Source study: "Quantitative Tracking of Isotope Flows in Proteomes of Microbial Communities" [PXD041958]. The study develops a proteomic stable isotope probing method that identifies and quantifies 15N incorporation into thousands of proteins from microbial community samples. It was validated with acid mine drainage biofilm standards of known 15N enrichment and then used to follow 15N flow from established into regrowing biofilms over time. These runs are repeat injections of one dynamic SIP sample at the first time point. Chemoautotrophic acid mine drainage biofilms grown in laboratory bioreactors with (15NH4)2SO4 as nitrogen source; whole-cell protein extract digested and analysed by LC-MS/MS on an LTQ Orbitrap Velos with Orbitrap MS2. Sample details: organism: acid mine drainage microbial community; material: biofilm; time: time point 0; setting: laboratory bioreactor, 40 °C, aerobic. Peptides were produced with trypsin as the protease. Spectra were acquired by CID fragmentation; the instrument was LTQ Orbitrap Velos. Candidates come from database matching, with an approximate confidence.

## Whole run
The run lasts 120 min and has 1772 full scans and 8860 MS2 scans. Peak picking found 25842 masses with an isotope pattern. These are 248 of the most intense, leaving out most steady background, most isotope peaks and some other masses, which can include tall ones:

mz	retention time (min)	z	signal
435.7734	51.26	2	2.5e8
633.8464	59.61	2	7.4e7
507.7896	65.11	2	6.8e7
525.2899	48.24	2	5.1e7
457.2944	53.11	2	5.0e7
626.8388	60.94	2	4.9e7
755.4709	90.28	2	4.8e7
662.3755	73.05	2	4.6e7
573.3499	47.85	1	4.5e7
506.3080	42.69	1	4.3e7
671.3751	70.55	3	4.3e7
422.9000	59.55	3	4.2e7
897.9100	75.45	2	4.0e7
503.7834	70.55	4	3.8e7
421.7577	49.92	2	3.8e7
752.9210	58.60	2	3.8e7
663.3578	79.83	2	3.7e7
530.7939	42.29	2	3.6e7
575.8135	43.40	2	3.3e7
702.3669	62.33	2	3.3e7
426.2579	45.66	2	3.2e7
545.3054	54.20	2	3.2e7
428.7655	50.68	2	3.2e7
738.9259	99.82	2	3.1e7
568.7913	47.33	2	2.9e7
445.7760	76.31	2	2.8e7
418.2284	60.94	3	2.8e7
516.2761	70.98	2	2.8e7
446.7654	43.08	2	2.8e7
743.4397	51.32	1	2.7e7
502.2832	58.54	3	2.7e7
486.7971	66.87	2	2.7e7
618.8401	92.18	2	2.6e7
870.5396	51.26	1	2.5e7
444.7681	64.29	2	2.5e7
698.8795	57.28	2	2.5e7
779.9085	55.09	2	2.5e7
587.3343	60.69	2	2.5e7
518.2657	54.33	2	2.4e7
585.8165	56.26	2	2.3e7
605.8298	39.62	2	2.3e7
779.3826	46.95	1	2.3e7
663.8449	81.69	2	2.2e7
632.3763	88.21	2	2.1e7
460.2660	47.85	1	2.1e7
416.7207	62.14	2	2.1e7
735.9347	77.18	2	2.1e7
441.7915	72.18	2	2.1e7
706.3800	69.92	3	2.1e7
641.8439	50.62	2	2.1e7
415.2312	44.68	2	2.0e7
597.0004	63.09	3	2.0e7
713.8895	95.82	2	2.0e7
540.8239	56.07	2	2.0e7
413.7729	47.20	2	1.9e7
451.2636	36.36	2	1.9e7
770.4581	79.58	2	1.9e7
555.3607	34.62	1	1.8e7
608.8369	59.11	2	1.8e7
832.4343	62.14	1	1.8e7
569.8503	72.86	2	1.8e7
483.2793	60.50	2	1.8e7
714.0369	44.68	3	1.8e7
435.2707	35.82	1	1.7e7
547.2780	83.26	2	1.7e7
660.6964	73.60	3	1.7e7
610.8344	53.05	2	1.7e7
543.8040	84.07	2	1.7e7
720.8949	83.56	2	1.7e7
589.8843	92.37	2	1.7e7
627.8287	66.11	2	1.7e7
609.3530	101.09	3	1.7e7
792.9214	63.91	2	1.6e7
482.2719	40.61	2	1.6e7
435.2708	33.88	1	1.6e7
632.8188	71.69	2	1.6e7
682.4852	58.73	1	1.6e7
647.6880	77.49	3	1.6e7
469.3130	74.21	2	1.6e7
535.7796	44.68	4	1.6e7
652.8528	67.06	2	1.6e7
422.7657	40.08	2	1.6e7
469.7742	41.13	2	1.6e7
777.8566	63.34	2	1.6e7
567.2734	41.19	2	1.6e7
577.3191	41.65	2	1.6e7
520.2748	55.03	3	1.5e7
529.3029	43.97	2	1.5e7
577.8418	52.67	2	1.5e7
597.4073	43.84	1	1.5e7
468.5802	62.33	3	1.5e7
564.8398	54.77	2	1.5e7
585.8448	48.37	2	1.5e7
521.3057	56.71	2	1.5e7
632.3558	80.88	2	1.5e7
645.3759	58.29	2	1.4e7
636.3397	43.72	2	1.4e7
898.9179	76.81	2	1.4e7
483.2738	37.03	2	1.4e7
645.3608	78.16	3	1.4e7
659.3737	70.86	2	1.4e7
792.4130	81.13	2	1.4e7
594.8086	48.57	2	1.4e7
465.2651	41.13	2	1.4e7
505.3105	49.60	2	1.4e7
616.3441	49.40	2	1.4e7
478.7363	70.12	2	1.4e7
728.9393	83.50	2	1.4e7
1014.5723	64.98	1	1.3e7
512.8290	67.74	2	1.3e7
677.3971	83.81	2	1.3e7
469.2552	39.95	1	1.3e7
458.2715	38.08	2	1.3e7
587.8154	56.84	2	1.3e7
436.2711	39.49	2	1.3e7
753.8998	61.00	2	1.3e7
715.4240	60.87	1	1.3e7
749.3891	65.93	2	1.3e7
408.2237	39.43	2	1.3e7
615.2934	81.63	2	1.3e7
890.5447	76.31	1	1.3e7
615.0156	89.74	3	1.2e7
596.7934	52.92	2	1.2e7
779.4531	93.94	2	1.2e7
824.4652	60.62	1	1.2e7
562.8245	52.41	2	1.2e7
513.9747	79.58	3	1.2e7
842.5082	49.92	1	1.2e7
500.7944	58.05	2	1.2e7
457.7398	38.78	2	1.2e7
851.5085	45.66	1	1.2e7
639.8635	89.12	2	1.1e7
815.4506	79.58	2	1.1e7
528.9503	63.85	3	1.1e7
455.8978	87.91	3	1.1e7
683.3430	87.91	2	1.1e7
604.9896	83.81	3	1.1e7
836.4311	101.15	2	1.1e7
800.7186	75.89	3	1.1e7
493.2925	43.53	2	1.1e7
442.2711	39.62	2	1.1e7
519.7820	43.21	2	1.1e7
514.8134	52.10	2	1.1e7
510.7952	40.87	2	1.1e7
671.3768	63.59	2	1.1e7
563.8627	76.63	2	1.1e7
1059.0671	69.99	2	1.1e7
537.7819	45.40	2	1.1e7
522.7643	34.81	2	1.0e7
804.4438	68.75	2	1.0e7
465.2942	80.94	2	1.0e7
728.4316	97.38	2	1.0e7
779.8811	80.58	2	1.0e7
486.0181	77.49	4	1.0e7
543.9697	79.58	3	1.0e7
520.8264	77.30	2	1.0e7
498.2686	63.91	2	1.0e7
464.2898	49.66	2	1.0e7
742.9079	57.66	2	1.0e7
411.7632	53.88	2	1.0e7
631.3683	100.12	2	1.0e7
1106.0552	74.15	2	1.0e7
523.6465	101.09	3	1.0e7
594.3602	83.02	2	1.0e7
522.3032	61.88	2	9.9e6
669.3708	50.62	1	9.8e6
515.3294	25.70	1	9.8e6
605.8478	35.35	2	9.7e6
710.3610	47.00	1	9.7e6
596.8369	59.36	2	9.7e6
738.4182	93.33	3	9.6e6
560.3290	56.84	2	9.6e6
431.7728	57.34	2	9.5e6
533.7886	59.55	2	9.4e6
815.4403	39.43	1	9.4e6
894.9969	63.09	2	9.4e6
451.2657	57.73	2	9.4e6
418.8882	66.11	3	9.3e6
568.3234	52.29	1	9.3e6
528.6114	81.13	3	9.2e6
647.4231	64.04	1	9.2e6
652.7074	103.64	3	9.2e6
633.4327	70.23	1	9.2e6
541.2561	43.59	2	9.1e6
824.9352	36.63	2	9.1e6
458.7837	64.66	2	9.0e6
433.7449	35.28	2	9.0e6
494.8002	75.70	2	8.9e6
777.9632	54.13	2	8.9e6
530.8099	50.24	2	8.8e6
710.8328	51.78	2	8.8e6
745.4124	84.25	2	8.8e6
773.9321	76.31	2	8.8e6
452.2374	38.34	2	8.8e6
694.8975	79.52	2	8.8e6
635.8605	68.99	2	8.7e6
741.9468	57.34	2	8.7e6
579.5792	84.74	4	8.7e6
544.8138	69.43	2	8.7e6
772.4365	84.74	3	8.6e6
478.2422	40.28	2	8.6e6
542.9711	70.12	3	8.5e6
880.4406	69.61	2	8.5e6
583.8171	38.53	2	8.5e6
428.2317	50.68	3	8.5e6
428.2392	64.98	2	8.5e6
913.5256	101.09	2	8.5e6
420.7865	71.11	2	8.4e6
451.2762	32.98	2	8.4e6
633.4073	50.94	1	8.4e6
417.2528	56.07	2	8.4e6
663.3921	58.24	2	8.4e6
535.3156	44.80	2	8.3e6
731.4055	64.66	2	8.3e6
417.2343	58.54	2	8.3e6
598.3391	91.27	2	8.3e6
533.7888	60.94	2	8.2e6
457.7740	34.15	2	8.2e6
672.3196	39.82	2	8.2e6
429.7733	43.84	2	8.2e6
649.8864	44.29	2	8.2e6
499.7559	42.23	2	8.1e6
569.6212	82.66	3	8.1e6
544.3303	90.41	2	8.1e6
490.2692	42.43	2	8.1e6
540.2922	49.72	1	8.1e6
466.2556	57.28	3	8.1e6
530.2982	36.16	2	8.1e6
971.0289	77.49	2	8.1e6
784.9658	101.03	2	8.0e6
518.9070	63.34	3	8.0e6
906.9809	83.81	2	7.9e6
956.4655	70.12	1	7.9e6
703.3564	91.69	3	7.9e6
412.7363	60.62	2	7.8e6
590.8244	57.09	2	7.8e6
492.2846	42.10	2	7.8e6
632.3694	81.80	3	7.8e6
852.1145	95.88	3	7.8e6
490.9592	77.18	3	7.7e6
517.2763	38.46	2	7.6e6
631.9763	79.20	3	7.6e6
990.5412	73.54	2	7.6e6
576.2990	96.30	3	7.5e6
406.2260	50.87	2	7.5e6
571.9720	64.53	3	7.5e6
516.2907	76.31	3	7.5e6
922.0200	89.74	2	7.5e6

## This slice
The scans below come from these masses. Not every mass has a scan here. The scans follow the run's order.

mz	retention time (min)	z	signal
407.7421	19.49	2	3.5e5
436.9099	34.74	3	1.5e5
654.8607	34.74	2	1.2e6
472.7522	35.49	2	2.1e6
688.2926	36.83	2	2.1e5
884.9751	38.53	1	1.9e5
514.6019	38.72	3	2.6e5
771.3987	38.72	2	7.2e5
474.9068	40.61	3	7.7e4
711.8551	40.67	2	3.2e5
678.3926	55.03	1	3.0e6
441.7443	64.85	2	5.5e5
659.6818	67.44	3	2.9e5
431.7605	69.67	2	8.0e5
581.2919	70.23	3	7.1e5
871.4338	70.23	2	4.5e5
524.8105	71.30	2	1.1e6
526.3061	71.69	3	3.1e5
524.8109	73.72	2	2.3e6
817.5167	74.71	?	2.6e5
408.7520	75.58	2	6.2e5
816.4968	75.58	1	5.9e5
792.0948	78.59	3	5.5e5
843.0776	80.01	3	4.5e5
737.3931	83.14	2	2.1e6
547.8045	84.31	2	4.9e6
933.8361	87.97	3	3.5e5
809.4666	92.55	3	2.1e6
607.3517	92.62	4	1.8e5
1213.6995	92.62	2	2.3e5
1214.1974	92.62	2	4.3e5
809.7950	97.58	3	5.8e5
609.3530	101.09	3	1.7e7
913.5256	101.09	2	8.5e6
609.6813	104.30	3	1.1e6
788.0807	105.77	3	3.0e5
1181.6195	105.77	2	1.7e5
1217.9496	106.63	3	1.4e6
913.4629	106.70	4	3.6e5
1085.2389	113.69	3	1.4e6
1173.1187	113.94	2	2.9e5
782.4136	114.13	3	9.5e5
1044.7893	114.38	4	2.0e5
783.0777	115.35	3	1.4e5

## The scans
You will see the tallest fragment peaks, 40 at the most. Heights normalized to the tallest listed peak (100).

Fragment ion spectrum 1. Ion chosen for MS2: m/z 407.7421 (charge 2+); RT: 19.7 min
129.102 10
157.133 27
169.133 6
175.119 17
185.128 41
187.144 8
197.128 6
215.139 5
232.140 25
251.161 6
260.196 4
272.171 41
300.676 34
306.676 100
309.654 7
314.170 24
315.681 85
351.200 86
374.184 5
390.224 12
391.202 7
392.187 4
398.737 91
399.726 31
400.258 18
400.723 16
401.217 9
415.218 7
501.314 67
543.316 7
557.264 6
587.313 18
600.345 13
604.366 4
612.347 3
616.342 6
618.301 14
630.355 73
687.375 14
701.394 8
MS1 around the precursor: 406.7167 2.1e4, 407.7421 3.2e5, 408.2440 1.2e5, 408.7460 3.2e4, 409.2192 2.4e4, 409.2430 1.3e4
Labelled peaks: [(175.119, "y1"), (272.171, "y2"), (501.314, "y4"), (251.161, "y4^2"), (630.355, "y5"), (315.681, "y5^2"), (701.394, "y6"), (351.200, "y6^2"), (185.128, "b2"), (314.170, "b3"), (415.218, "b4"), (543.316, "b5"), (612.347, "y5-H2O"), (306.676, "y5-H2O^2"), (157.133, "a2"), (398.737, "precursor-H2O^2")]
Candidate sequences: {"LAETKPR": "moderate, 80%"}

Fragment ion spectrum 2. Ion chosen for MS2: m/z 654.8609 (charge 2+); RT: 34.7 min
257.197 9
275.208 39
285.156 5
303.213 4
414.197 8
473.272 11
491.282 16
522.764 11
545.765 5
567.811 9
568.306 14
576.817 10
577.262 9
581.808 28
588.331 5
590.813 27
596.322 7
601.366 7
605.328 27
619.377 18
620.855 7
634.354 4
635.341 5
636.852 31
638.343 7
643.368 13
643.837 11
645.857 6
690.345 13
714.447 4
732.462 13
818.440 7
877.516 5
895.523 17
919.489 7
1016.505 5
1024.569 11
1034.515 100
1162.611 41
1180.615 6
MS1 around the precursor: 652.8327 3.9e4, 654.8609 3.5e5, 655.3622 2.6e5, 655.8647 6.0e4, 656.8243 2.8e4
Labelled peaks: [(275.208, "y2"), (491.282, "y4"), (619.377, "y5"), (732.462, "y6"), (895.523, "y7"), (1024.569, "y8"), (576.817, "y9^2"), (605.328, "y10^2"), (285.156, "b3"), (414.197, "b4"), (577.262, "b5"), (690.345, "b6"), (818.440, "b7"), (919.489, "b8"), (1034.515, "b9"), (1162.611, "b10"), (581.808, "b10^2"), (257.197, "y2-H2O"), (473.272, "y4-H2O"), (601.366, "y5-H2O"), (714.447, "y6-H2O"), (877.516, "y7-H2O"), (567.811, "y9-H2O^2"), (568.306, "y9-NH3^2"), (596.322, "y10-H2O^2"), (1016.505, "b9-H2O"), (645.857, "precursor-H2O^2")]
Candidate sequences: {"VGQEYIKTDKK": "very strong, 99%"}

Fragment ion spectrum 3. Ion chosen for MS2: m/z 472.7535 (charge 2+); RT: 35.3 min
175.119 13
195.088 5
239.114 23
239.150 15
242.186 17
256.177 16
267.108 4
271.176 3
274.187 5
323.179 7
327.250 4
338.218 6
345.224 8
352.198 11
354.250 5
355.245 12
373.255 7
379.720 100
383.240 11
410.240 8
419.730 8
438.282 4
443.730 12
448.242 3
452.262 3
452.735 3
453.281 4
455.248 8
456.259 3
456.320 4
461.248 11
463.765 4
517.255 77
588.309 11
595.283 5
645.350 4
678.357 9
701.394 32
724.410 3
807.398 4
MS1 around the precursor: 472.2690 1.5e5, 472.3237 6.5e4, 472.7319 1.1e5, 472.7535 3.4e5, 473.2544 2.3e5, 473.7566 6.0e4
Labelled peaks: [(175.119, "y1"), (517.255, "y5"), (645.350, "y6"), (323.179, "y6^2"), (379.720, "y7^2"), (410.240, "b4-H2O"), (242.186, "int LK")]
Candidate sequences: {"ADLKPGGMR": "weak, 60%"}

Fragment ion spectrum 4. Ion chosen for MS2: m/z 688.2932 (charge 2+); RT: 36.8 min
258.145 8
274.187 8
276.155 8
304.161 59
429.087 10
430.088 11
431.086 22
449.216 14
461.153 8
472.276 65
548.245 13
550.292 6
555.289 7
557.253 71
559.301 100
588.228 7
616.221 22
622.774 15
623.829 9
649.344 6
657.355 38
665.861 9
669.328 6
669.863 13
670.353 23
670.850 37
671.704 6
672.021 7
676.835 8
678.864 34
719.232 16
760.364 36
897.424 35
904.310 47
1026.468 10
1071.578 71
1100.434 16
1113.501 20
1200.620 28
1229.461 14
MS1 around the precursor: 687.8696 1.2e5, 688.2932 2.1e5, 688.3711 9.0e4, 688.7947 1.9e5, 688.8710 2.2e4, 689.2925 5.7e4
Labelled peaks: [(276.155, "y2"), (472.276, "y4"), (657.355, "y6"), (760.364, "y7"), (897.424, "y8"), (449.216, "y8^2"), (1026.468, "y9"), (1113.501, "y10"), (557.253, "y10^2"), (622.774, "y11^2"), (616.221, "b5"), (719.232, "b6"), (904.310, "b8"), (1100.434, "b10"), (258.145, "y2-H2O"), (548.245, "y10-H2O^2"), (461.153, "b4-H2O"), (588.228, "a5")]
Candidate sequences: {"MMSEHCGQPVEK": "very strong, 99%"}

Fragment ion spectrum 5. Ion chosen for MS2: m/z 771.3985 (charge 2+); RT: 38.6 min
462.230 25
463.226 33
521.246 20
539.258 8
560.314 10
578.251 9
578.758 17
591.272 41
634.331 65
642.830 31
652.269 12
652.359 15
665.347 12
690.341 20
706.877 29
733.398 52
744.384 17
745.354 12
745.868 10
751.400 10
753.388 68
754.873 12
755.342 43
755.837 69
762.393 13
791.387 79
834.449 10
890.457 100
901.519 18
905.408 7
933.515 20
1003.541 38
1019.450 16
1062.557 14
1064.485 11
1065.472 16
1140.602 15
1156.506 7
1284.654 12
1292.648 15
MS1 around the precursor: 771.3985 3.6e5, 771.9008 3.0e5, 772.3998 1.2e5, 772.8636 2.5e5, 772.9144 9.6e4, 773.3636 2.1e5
Labelled peaks: [(462.230, "y4"), (591.272, "y5"), (690.341, "y6"), (791.387, "y7"), (890.457, "y8"), (1003.541, "y9"), (1140.602, "y10"), (1284.654, "y12"), (642.830, "y12^2"), (706.877, "y13^2"), (539.258, "b5"), (521.246, "b5-H2O"), (634.331, "b6-H2O"), (733.398, "b7-H2O"), (834.449, "b8-H2O"), (933.515, "b9-H2O"), (1062.557, "b10-H2O"), (1292.648, "b12-H2O"), (762.393, "precursor-H2O^2")]
Candidate sequences: {"EKGSHIVTVETEGR": "very strong, 99%"}

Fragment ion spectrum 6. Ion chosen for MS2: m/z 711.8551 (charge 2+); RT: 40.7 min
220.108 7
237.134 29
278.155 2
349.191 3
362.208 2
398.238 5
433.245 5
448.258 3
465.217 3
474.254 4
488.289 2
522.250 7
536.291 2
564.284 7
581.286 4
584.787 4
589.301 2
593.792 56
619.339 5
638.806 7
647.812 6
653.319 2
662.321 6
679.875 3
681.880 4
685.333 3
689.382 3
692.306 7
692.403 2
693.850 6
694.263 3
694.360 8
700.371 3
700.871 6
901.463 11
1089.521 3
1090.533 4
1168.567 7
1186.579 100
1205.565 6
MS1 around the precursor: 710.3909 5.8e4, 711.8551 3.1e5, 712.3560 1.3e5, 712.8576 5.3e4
Labelled peaks: [(689.382, "y6"), (901.463, "y8"), (1089.521, "y10"), (1186.579, "y11"), (593.792, "y11^2"), (662.321, "y12^2"), (237.134, "b2"), (522.250, "b5"), (1090.533, "b10"), (1205.565, "b11"), (638.806, "b12^2"), (1168.567, "y11-H2O"), (584.787, "y11-H2O^2"), (653.319, "y12-H2O^2")]
Candidate sequences: {"VHPGMPDEVKN(+0.98)AK": "very strong, 98%"}

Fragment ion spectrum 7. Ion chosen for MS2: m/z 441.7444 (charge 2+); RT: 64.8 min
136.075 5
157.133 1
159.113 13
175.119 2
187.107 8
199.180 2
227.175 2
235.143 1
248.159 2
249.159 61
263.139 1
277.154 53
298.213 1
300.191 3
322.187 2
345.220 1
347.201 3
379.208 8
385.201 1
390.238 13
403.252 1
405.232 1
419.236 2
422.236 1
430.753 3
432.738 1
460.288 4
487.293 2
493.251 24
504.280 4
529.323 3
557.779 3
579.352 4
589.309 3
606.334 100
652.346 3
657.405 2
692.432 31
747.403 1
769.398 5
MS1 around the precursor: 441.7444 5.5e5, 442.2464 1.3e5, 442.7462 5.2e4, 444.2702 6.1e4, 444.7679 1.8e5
Labelled peaks: [(175.119, "y1"), (322.187, "y2"), (379.208, "y3"), (493.251, "y4"), (606.334, "y5"), (769.398, "y6"), (385.201, "y6^2"), (277.154, "b2"), (390.238, "b3"), (504.280, "b4"), (589.309, "y5-NH3"), (249.159, "a2"), (432.738, "precursor-H2O^2"), (136.075, "immonium Y")]
Candidate sequences: {"LYLNGFR": "very strong, 99%"}

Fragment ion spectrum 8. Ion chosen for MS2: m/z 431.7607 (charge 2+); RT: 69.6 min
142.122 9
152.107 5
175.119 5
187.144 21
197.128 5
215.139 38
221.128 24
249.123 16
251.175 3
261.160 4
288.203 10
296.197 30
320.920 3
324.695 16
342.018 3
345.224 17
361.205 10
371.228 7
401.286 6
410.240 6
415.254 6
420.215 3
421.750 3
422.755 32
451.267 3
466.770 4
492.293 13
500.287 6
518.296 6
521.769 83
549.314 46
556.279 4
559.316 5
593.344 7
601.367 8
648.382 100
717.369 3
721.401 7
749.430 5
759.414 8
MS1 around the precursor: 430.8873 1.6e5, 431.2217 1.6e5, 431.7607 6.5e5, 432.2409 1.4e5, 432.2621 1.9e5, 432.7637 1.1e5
Labelled peaks: [(175.119, "y1"), (288.203, "y2"), (345.224, "y3"), (492.293, "y4"), (549.314, "y5"), (648.382, "y6"), (324.695, "y6^2"), (749.430, "y7"), (215.139, "b2"), (371.228, "b4"), (518.296, "b5"), (197.128, "b2-H2O"), (296.197, "b3-H2O"), (500.287, "b5-H2O"), (187.144, "a2"), (422.755, "precursor-H2O^2")]
Candidate sequences: {"LTVGFGLR": "very strong, 99%"}

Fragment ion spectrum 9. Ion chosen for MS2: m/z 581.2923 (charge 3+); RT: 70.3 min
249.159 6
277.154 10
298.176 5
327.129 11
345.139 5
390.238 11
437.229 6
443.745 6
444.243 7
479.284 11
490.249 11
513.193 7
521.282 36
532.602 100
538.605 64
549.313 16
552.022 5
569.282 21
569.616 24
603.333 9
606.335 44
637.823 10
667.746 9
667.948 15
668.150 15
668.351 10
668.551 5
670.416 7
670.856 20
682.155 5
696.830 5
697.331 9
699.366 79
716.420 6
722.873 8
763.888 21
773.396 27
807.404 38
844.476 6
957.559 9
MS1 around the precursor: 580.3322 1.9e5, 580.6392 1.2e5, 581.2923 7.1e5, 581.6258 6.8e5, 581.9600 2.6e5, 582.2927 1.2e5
Labelled peaks: [(521.282, "y9^2"), (606.335, "y11^2"), (670.856, "y12^2"), (699.366, "y13^2"), (763.888, "y14^2"), (807.404, "y15^2"), (538.605, "y15^3"), (345.139, "b4"), (327.129, "b4-H2O"), (513.193, "b6-H2O")]
Candidate sequences: {"GASQ(+0.98)GEGLGNQFLGHIR": "strong, 90%"}

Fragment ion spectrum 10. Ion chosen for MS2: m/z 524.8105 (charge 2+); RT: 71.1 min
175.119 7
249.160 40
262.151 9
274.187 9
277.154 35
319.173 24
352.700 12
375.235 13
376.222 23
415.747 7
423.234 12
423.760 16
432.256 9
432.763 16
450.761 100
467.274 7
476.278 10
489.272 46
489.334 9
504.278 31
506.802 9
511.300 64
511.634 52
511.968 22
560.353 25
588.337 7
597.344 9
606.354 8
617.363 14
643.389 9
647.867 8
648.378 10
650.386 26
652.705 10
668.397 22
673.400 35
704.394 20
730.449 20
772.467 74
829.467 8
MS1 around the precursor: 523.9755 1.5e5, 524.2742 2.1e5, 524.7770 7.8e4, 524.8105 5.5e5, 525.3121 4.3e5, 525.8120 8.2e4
Labelled peaks: [(175.119, "y1"), (262.151, "y2"), (319.173, "y3"), (432.256, "y4"), (673.400, "y7"), (772.467, "y8"), (277.154, "b2"), (376.222, "b3"), (617.363, "b6"), (730.449, "b7"), (249.160, "a2")]
Candidate sequences: {"YLVLAGLGSR": "weak, 50%", "YIVLAGLGSR": "weak, 50%"}
Leucine and isoleucine cannot be told apart here.

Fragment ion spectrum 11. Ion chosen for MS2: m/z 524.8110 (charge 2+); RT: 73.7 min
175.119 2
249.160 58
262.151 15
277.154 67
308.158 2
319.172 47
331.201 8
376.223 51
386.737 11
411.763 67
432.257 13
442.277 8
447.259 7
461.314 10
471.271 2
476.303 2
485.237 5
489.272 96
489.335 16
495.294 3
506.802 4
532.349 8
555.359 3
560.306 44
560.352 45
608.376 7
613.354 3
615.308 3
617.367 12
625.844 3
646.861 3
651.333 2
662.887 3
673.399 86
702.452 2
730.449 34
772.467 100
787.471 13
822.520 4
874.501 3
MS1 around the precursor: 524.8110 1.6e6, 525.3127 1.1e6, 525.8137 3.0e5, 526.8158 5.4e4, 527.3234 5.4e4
Labelled peaks: [(175.119, "y1"), (262.151, "y2"), (319.172, "y3"), (432.257, "y4"), (673.399, "y7"), (772.467, "y8"), (386.737, "y8^2"), (277.154, "b2"), (376.223, "b3"), (617.367, "b6"), (730.449, "b7"), (787.471, "b8"), (874.501, "b9"), (471.271, "y5-H2O"), (249.160, "a2"), (702.452, "a7")]
Candidate sequences: {"YLVLAGLGSR": "weak, 50%", "YIVLAGLGSR": "weak, 50%"}
Leucine and isoleucine cannot be told apart here.

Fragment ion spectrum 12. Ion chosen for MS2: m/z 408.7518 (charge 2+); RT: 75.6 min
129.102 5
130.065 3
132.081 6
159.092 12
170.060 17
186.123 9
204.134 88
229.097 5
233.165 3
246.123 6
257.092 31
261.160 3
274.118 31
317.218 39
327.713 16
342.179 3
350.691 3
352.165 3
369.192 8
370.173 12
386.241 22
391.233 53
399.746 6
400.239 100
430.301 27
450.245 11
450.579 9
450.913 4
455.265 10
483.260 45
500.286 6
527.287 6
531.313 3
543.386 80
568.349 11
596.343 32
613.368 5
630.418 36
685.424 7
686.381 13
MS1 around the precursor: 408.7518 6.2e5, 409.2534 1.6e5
Labelled peaks: [(204.134, "y2"), (317.218, "y3"), (430.301, "y4"), (543.386, "y5"), (630.418, "y6"), (274.118, "b2"), (500.286, "b4"), (613.368, "b5"), (129.102, "y1-H2O"), (186.123, "y2-H2O"), (369.192, "b3-H2O"), (246.123, "a2"), (399.746, "precursor-H2O^2"), (400.239, "precursor-NH3^2"), (159.092, "immonium W")]
Candidate sequences: {"WSLIIGK": "very strong, 99%"}

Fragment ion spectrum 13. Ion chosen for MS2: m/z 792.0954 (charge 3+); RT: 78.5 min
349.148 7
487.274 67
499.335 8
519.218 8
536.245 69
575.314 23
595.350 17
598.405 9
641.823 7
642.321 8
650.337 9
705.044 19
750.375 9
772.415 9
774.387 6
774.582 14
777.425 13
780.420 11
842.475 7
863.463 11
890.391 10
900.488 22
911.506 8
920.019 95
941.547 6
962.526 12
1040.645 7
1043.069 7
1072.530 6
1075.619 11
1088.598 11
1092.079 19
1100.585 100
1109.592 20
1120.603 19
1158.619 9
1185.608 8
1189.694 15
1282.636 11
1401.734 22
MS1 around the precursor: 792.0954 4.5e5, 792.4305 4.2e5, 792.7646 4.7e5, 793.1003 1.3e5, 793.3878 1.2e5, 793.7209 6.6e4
Labelled peaks: [(575.314, "y5"), (487.274, "y8^2"), (650.337, "y11^2"), (920.019, "y16^2"), (1109.592, "y19^2"), (536.245, "b4"), (750.375, "b6"), (863.463, "b7"), (962.526, "b8"), (1075.619, "b9"), (1401.734, "b12"), (900.488, "b15^2"), (1043.069, "b18^2"), (1100.585, "b19^2"), (1282.636, "y11-NH3"), (641.823, "y11-NH3^2"), (911.506, "y16-NH3^2"), (519.218, "b4-NH3"), (1092.079, "b19-NH3^2"), (642.321, "y11-NH3^2 isotope")]
Candidate sequences: {"RYTDTLIVIPNDRLESVVDR": "very strong, 99%"}

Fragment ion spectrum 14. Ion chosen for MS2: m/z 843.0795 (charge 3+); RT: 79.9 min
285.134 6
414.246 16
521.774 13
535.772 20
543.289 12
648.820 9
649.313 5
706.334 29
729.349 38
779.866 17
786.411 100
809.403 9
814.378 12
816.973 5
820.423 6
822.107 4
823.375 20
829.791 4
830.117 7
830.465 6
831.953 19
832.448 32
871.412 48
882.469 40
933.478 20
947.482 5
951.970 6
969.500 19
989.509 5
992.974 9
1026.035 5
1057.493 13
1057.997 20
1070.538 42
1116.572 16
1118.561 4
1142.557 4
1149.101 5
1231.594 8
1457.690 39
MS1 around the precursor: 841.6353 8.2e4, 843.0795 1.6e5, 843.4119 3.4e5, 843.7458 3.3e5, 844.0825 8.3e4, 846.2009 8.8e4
Labelled peaks: [(414.246, "y4"), (543.289, "y5"), (882.469, "y8"), (969.500, "y9"), (1116.572, "y10"), (1231.594, "y11"), (1457.690, "y13"), (729.349, "y13^2"), (871.412, "y15^2"), (1142.557, "y21^2"), (786.411, "b8"), (933.478, "b9"), (1070.538, "b10"), (535.772, "b10^2"), (648.820, "b12^2"), (706.334, "b13^2"), (779.866, "b14^2"), (992.974, "b18^2"), (1057.493, "b19^2"), (814.378, "b15-H2O^2"), (285.134, "int FH"), (1057.997, "b19^2 isotope")]
Candidate sequences: {"SRGVTIGDFHPEDFSPLEEPAAR": "strong, 90%"}

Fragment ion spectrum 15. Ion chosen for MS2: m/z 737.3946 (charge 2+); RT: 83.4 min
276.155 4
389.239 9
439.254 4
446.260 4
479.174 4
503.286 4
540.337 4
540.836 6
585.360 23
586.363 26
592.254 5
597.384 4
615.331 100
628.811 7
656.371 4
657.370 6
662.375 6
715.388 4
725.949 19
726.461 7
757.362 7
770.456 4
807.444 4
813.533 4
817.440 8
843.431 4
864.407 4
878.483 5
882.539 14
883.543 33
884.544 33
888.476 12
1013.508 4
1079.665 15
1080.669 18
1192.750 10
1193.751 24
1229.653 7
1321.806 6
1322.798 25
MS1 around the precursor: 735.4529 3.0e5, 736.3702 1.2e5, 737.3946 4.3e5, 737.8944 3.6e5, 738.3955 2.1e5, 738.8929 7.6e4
Labelled peaks: [(389.239, "y3"), (446.260, "y4"), (503.286, "y5"), (817.440, "y8"), (888.476, "y9"), (1229.653, "y12"), (615.331, "y12^2")]
Candidate sequences: {"MLPMIASNLGGELK": "strong, 90%"}

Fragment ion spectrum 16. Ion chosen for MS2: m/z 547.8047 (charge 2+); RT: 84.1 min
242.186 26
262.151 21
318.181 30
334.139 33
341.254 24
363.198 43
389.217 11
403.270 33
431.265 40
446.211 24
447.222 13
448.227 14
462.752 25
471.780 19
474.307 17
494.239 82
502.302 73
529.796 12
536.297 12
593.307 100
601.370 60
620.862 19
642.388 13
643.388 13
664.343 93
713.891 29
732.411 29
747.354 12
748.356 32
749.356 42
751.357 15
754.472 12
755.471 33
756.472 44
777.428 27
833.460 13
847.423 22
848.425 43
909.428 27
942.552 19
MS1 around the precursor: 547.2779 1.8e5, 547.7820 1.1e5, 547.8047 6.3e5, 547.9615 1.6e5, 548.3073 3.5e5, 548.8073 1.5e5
Labelled peaks: nothing assigned
Candidate sequences: unassigned

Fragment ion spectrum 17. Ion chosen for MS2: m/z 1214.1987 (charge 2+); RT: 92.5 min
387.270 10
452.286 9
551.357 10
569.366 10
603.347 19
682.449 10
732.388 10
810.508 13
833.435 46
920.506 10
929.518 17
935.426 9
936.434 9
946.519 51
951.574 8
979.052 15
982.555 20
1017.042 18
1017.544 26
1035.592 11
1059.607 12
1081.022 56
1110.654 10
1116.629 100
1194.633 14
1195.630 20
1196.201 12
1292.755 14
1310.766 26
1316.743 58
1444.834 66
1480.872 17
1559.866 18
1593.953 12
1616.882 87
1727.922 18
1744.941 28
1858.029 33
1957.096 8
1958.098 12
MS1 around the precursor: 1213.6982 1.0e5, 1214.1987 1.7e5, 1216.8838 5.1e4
Labelled peaks: [(387.270, "y3"), (603.347, "y5"), (732.388, "y6"), (833.435, "y7"), (946.519, "y8"), (1059.607, "y9"), (1116.629, "y10"), (1316.743, "y12"), (1444.834, "y13"), (1559.866, "y14"), (1616.882, "y15"), (1744.941, "y16"), (1858.029, "y17"), (929.518, "y17^2"), (1957.096, "y18"), (979.052, "y18^2"), (1035.592, "y19^2"), (569.366, "b6"), (682.449, "b7"), (810.508, "b8"), (982.555, "b10"), (1110.654, "b11"), (1310.766, "b13"), (1480.872, "b15"), (1593.953, "b16"), (1727.922, "y16-NH3"), (920.506, "y17-H2O^2"), (452.286, "b5-H2O"), (551.357, "b6-H2O"), (1292.755, "b13-H2O"), (1958.098, "y18 isotope")]
Candidate sequences: {"VGSLLVLQGDKTVGIITETDLVR isolated at M+1": "very strong, 99%"}

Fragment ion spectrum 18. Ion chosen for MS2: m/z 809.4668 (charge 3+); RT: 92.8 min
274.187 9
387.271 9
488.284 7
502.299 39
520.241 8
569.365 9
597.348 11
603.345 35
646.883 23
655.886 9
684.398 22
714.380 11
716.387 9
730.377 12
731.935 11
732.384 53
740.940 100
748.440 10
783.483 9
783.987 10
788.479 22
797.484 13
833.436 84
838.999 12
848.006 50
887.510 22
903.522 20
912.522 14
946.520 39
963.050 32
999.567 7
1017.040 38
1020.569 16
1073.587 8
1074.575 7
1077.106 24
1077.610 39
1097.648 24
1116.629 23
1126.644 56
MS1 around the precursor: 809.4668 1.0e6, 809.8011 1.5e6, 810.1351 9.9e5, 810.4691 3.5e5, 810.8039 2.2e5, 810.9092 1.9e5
Labelled peaks: [(274.187, "y2"), (387.271, "y3"), (502.299, "y4"), (603.345, "y5"), (732.384, "y6"), (833.436, "y7"), (946.520, "y8"), (1116.629, "y10"), (569.365, "b6"), (655.886, "b13^2"), (684.398, "b14^2"), (740.940, "b15^2"), (797.484, "b16^2"), (848.006, "b17^2"), (912.522, "b18^2"), (963.050, "b19^2"), (1020.569, "b20^2"), (1077.106, "b21^2"), (1126.644, "b22^2"), (714.380, "y6-H2O"), (597.348, "b12-H2O^2"), (646.883, "b13-H2O^2"), (731.935, "b15-H2O^2"), (788.479, "b16-H2O^2"), (838.999, "b17-H2O^2"), (903.522, "b18-H2O^2"), (1077.610, "b21^2 isotope")]
Candidate sequences: {"VGSLLVLQGDKTVGIITETDLVR": "very strong, 99%"}

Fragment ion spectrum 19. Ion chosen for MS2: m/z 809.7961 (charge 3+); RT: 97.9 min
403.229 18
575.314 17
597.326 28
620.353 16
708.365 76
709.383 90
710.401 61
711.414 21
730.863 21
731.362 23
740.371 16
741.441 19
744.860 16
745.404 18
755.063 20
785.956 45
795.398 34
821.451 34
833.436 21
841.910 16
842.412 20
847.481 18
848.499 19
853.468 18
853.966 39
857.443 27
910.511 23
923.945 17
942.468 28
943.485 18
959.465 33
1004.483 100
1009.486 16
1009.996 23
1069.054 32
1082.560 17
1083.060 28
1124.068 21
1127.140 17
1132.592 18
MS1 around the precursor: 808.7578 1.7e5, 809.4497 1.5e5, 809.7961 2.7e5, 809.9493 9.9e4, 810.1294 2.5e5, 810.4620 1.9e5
Labelled peaks: nothing assigned
Candidate sequences: no confident match

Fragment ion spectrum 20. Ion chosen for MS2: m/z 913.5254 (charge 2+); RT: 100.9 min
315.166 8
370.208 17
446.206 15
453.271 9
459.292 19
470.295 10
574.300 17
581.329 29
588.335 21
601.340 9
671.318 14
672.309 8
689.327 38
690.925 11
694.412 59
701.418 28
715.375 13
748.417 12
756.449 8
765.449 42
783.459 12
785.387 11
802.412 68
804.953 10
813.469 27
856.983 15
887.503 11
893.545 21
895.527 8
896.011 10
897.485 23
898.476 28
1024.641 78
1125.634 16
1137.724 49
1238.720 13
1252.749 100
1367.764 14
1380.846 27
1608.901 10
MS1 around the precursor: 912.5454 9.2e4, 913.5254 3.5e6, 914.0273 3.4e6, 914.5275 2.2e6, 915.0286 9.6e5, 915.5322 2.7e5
Labelled peaks: [(459.292, "y4"), (588.335, "y5"), (701.418, "y6"), (1024.641, "y9"), (1137.724, "y10"), (1252.749, "y11"), (1380.846, "y12"), (690.925, "y12^2"), (756.449, "y13^2"), (813.469, "y14^2"), (856.983, "y15^2"), (315.166, "b3"), (446.206, "b4"), (574.300, "b5"), (689.327, "b6"), (802.412, "b7"), (1125.634, "b10"), (1238.720, "b11"), (1367.764, "b12"), (748.417, "b13^2"), (1608.901, "b14"), (804.953, "b14^2"), (893.545, "y8-H2O"), (671.318, "b6-H2O"), (785.387, "b7-NH3"), (897.485, "b8-H2O"), (898.476, "b8-NH3"), (453.271, "int PILE"), (470.295, "int KDLL"), (581.329, "int PILEQ"), (694.412, "int PILEQI")]
Candidate sequences: {"ISNMKDLLPILEQIAK": "very strong, 99%"}

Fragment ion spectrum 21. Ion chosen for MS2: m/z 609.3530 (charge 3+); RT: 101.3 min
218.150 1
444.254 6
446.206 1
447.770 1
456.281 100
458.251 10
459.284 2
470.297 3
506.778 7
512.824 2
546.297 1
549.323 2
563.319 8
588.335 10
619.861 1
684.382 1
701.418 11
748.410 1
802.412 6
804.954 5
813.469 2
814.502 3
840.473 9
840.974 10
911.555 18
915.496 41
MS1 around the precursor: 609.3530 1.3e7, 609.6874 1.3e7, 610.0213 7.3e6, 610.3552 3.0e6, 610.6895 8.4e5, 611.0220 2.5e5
Same neutral mass as scan 20, at another charge and at about the same time. Shared peaks include that scan's b4, b7, b13^2, b14^2, y5, y6 and y14^2.
Labelled peaks: [(218.150, "y2"), (588.335, "y5"), (701.418, "y6"), (814.502, "y7"), (911.555, "y8"), (456.281, "y8^2"), (512.824, "y9^2"), (813.469, "y14^2"), (446.206, "b4"), (802.412, "b7"), (915.496, "b8"), (458.251, "b8^2"), (506.778, "b9^2"), (563.319, "b10^2"), (619.861, "b11^2"), (684.382, "b12^2"), (748.410, "b13^2"), (804.954, "b14^2"), (840.473, "b15^2"), (447.770, "y8-NH3^2"), (470.297, "int KDLL"), (840.974, "b15^2 isotope")]
Candidate sequences: {"ISNMKDLLPILEQIAK": "very strong, 99%"}

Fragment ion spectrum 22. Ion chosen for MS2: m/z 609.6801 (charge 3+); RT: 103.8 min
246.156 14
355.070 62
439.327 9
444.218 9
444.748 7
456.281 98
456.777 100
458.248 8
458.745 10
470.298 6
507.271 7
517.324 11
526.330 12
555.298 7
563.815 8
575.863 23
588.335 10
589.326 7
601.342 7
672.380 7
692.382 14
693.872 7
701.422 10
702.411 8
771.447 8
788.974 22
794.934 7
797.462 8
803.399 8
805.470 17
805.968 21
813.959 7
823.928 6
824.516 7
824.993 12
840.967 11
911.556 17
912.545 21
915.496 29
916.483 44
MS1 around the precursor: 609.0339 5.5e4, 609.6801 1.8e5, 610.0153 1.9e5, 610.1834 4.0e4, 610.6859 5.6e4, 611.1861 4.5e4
Labelled peaks: [(588.335, "y5"), (701.422, "y6"), (911.556, "y8"), (456.281, "y8^2"), (813.959, "y14^2"), (803.399, "b7"), (916.483, "b8"), (458.745, "b8^2"), (507.271, "b9^2"), (563.815, "b10^2"), (840.967, "b15^2"), (555.298, "b10-NH3^2"), (470.298, "int KDLL")]
Candidate sequences: {"ISN(+0.98)MKDLLPILEQIAK": "weak, 40%"}

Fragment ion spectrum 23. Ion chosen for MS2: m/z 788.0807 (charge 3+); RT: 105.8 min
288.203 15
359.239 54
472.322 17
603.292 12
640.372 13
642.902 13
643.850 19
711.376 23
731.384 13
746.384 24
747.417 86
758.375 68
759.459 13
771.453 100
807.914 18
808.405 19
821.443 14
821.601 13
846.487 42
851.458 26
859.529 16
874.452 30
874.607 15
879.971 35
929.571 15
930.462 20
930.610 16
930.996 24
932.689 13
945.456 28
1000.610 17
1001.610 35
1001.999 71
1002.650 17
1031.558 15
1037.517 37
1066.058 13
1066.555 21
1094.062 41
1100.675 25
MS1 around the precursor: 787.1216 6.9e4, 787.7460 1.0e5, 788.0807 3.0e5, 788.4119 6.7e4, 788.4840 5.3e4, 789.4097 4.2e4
Labelled peaks: [(288.203, "y2"), (359.239, "y3"), (472.322, "y4"), (747.417, "y7"), (846.487, "y8"), (1031.558, "y10"), (746.384, "y15^2"), (851.458, "y17^2"), (879.971, "y18^2"), (603.292, "b6"), (1037.517, "b11-H2O")]
Candidate sequences: {"GIETTTGPLGQGFANAVGM(+15.99)ALALR isolated at M+1": "strong, 90%"}

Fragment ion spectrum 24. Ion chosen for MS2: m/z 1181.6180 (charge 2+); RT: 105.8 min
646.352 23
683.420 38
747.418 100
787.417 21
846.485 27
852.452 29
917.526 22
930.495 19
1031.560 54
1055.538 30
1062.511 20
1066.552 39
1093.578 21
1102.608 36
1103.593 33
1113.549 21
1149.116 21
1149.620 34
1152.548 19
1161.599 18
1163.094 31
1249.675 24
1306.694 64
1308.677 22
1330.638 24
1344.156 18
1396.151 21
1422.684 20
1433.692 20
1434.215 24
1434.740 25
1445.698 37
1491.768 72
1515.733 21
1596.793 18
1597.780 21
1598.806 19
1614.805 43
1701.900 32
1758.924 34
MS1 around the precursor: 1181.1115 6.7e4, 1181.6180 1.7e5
Labelled peaks: [(747.418, "y7"), (846.485, "y8"), (917.526, "y9"), (1031.560, "y10"), (1102.608, "y11"), (1249.675, "y12"), (1306.694, "y13"), (1434.740, "y14"), (1491.768, "y15"), (1701.900, "y17"), (1758.924, "y18"), (930.495, "y19^2"), (1055.538, "b11"), (1330.638, "b14"), (1515.733, "b16"), (1614.805, "b17"), (683.420, "y7-CH4SO"), (852.452, "b9-H2O"), (1596.793, "b17-H2O"), (1597.780, "b17-NH3"), (1149.116, "precursor-CH4SO^2"), (1149.620, "precursor-CH4SO^2 isotope")]
Candidate sequences: {"GIETTTGPLGQGFANAVGM(+15.99)ALALR isolated at M+1": "very strong, 99%"}

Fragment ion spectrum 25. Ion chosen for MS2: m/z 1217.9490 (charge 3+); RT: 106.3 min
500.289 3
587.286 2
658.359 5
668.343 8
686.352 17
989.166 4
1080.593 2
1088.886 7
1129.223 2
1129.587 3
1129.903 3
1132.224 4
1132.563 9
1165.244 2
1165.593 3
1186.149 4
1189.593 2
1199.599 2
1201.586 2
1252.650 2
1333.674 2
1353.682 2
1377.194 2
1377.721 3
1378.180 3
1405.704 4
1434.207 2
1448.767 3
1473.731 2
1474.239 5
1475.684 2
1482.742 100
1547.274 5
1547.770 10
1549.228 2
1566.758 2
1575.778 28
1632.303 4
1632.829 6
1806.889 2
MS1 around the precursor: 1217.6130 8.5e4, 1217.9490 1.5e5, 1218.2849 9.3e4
Labelled peaks: [(1333.674, "y25^2"), (1377.194, "y26^2"), (1405.704, "y27^2"), (1434.207, "y28^2"), (1482.742, "y29^2"), (1547.274, "y30^2"), (1575.778, "y31^2"), (1632.303, "y32^2"), (1132.224, "y33^3"), (1165.244, "y34^3"), (500.289, "b5"), (686.352, "b7"), (1473.731, "y29-H2O^2"), (1474.239, "y29-NH3^2"), (1566.758, "y31-H2O^2"), (668.343, "b7-H2O"), (658.359, "a7"), (1132.563, "y33^3 isotope"), (1547.770, "y30^2 isotope")]
Candidate sequences: {"GVVMLGEPGGSYEEQAAELIQAGGFNKPVAAFISGR isolated at M+2": "weak, 60%"}

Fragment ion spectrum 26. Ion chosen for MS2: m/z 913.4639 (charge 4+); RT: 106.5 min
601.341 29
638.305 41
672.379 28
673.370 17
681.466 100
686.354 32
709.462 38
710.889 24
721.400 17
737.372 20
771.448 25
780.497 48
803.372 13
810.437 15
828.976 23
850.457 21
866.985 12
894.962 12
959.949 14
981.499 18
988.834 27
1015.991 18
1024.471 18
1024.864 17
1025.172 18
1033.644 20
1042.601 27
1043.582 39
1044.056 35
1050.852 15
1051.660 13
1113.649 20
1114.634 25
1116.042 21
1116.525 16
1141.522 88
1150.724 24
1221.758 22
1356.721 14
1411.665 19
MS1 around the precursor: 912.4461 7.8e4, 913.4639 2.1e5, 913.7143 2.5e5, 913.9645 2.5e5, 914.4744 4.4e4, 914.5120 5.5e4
Labelled peaks: [(721.400, "y7"), (710.889, "y14^2"), (810.437, "y16^2"), (866.985, "y17^2"), (988.834, "y29^3"), (1050.852, "y31^3"), (686.354, "b7"), (673.370, "y13-H2O^2")]
Candidate sequences: {"GVVMLGEPGGSYEEQAAELIQAGGFNKPVAAFISGR isolated at M+1": "weak, 60%"}

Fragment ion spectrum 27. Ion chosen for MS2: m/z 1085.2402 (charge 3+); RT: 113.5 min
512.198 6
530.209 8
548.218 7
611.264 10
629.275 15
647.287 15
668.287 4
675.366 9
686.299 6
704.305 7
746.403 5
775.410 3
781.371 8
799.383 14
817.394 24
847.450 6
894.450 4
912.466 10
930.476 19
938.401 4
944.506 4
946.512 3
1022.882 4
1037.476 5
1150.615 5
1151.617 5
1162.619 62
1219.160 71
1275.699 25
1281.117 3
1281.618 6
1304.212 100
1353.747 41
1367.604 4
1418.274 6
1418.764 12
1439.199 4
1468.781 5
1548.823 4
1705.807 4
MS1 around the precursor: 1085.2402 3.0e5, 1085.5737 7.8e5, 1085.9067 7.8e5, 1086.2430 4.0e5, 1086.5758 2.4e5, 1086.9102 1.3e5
Labelled peaks: [(1162.619, "y20^2"), (1219.160, "y21^2"), (1275.699, "y22^2"), (1304.212, "y23^2"), (1353.747, "y24^2"), (1418.274, "y25^2"), (1468.781, "y26^2"), (548.218, "b5"), (647.287, "b6"), (704.305, "b7"), (817.394, "b8"), (930.476, "b9"), (1548.823, "y13-H2O"), (775.410, "y13-NH3^2"), (530.209, "b5-H2O"), (629.275, "b6-H2O"), (686.299, "b7-H2O"), (799.383, "b8-H2O"), (912.466, "b9-H2O"), (1418.764, "y25^2 isotope")]
Candidate sequences: {"STETEVGIIPIDAIFTPINKVNYFVESTR": "strong, 90%"}

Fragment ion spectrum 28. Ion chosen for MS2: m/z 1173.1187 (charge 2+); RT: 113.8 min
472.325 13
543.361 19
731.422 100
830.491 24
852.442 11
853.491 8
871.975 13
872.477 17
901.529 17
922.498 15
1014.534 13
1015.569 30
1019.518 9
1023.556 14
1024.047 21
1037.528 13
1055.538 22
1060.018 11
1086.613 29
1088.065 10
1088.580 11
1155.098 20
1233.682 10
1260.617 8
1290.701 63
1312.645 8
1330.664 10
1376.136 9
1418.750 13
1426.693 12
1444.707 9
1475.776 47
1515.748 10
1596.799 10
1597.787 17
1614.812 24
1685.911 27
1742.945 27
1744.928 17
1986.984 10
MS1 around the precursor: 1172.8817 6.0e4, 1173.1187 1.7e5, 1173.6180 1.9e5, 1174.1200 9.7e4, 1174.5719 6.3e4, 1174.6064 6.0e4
Labelled peaks: [(472.325, "y4"), (543.361, "y5"), (731.422, "y7"), (830.491, "y8"), (901.529, "y9"), (1015.569, "y10"), (1086.613, "y11"), (1233.682, "y12"), (1290.701, "y13"), (1418.750, "y14"), (1475.776, "y15"), (1685.911, "y17"), (1742.945, "y18"), (871.975, "y18^2"), (922.498, "y19^2"), (1023.556, "y21^2"), (1088.065, "y22^2"), (1055.538, "b11"), (1330.664, "b14"), (1444.707, "b15"), (1515.748, "b16"), (1614.812, "b17"), (1986.984, "b21"), (1014.534, "y21-H2O^2"), (852.442, "b9-H2O"), (1037.528, "b11-H2O"), (1312.645, "b14-H2O"), (1426.693, "b15-H2O"), (1596.799, "b17-H2O"), (1597.787, "b17-NH3"), (872.477, "y18^2 isotope")]
Candidate sequences: {"GIETTTGPLGQGFANAVGMALALR": "very strong, 99%"}

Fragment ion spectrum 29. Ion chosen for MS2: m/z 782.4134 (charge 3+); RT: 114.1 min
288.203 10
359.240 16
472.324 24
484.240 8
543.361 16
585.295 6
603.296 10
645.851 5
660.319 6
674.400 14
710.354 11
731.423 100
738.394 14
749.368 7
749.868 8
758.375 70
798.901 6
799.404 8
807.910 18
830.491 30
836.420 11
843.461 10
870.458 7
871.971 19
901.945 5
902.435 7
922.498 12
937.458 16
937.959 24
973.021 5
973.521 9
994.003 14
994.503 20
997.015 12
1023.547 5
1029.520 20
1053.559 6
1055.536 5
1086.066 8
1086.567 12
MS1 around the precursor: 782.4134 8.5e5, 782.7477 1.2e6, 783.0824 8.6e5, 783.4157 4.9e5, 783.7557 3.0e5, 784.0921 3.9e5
The same neutral mass as scan 28, at another charge and at about the same time. Shared peaks include that scan's b11, y4, y5, y7, y8, y18^2, y19^2 and y21^2.
Labelled peaks: [(288.203, "y2"), (359.240, "y3"), (472.324, "y4"), (543.361, "y5"), (674.400, "y6"), (731.423, "y7"), (830.491, "y8"), (645.851, "y13^2"), (738.394, "y15^2"), (843.461, "y17^2"), (871.971, "y18^2"), (922.498, "y19^2"), (973.021, "y20^2"), (1023.547, "y21^2"), (603.296, "b6"), (660.319, "b7"), (870.458, "b9"), (1055.536, "b11"), (484.240, "b5-H2O"), (973.521, "y20^2 isotope")]
Candidate sequences: {"GIETTTGPLGQGFANAVGMALALR": "very strong, 99%"}

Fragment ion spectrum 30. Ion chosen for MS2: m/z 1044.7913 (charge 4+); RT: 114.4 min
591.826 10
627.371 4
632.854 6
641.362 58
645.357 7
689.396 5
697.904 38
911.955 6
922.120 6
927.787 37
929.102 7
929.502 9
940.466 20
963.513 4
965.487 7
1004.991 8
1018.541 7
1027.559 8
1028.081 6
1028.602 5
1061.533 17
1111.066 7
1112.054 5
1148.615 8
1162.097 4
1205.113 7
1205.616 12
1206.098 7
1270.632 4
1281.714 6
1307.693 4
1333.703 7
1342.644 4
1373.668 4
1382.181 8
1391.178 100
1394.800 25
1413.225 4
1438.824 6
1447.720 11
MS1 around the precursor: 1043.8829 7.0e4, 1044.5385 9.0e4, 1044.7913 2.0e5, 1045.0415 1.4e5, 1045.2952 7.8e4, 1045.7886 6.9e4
Labelled peaks: [(911.955, "y16^2"), (940.466, "y17^2"), (1004.991, "y18^2"), (1061.533, "y19^2"), (1111.066, "y20^2"), (1205.113, "y22^2"), (1270.632, "y23^2"), (1342.644, "y25^2"), (1391.178, "y26^2"), (927.787, "y26^3"), (1447.720, "y27^2"), (965.487, "y27^3"), (591.826, "b12^2"), (1281.714, "b13"), (641.362, "b13^2"), (1394.800, "b14"), (697.904, "b14^2"), (1027.559, "b21^2"), (1148.615, "b23^2"), (1382.181, "y26-H2O^2"), (632.854, "b13-NH3^2"), (689.396, "b14-NH3^2"), (1018.541, "b21-H2O^2"), (1205.616, "y22^2 isotope")]
Candidate sequences: {"AAVNALKETGLNVIPGSMSTVIEGNTLDELFSAIEKGEEK isolated at M+1": "strong, 90%"}

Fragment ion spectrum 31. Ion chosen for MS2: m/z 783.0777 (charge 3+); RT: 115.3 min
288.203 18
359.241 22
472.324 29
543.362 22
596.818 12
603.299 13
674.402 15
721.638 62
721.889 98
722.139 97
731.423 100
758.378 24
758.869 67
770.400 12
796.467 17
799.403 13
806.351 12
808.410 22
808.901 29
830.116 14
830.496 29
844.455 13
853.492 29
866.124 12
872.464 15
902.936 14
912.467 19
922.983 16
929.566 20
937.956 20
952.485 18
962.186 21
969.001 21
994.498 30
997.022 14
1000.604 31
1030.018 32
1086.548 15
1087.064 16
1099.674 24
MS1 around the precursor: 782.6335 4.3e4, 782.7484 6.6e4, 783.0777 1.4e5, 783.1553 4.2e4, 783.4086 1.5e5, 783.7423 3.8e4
Labelled peaks: [(288.203, "y2"), (359.241, "y3"), (472.324, "y4"), (543.362, "y5"), (674.402, "y6"), (731.423, "y7"), (830.496, "y8"), (872.464, "y18^2"), (922.983, "y19^2"), (603.299, "b6")]
Candidate sequences: {"GIETTTGPLGQGFAN(+0.98)AVGMALALR isolated at M+1": "weak, 50%", "GIETTTGPLGQ(+0.98)GFANAVGMALALR isolated at M+1": "weak, 40%"}

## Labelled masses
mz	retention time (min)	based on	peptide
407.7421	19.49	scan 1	LAETKPR (uncertain)
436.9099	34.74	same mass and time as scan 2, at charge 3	VGQEYIKTDKK
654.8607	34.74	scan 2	VGQEYIKTDKK
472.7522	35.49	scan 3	ADLKPGGMR (uncertain)
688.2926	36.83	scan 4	MMSEHCGQPVEK
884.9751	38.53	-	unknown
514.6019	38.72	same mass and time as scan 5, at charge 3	EKGSHIVTVETEGR
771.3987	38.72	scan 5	EKGSHIVTVETEGR
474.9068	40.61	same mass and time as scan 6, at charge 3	VHPGMPDEVKN(+0.98)AK
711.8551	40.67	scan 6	VHPGMPDEVKN(+0.98)AK
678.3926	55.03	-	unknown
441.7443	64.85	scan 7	LYLNGFR
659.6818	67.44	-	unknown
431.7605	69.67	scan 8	LTVGFGLR
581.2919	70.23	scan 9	GASQ(+0.98)GEGLGNQFLGHIR
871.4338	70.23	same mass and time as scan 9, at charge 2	GASQ(+0.98)GEGLGNQFLGHIR
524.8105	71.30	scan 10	YLVLAGLGSR (I or L uncertain)
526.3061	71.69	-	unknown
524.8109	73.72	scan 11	YLVLAGLGSR (I or L uncertain)
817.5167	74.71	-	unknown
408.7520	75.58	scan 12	WSLIIGK
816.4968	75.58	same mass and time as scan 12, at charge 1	WSLIIGK
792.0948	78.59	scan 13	RYTDTLIVIPNDRLESVVDR
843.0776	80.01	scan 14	SRGVTIGDFHPEDFSPLEEPAAR
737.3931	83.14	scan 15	MLPMIASNLGGELK
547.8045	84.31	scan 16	unknown
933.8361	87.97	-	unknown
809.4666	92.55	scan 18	VGSLLVLQGDKTVGIITETDLVR
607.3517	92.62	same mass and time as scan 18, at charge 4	VGSLLVLQGDKTVGIITETDLVR
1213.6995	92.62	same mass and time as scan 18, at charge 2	VGSLLVLQGDKTVGIITETDLVR
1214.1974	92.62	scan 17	VGSLLVLQGDKTVGIITETDLVR isolated at M+1
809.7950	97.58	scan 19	unknown
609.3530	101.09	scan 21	ISNMKDLLPILEQIAK
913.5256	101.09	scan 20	ISNMKDLLPILEQIAK
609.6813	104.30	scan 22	ISN(+0.98)MKDLLPILEQIAK (only a guess)
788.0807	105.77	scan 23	GIETTTGPLGQGFANAVGM(+15.99)ALALR isolated at M+1
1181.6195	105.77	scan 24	GIETTTGPLGQGFANAVGM(+15.99)ALALR isolated at M+1
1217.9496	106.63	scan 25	GVVMLGEPGGSYEEQAAELIQAGGFNKPVAAFISGR isolated at M+2 (uncertain)
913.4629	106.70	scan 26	GVVMLGEPGGSYEEQAAELIQAGGFNKPVAAFISGR isolated at M+1 (uncertain)
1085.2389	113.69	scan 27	STETEVGIIPIDAIFTPINKVNYFVESTR
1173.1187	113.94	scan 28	GIETTTGPLGQGFANAVGMALALR
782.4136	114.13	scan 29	GIETTTGPLGQGFANAVGMALALR
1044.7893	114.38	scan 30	AAVNALKETGLNVIPGSMSTVIEGNTLDELFSAIEKGEEK isolated at M+1
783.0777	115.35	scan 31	GIETTTGPLGQGFAN(+0.98)AVGMALALR isolated at M+1 (uncertain)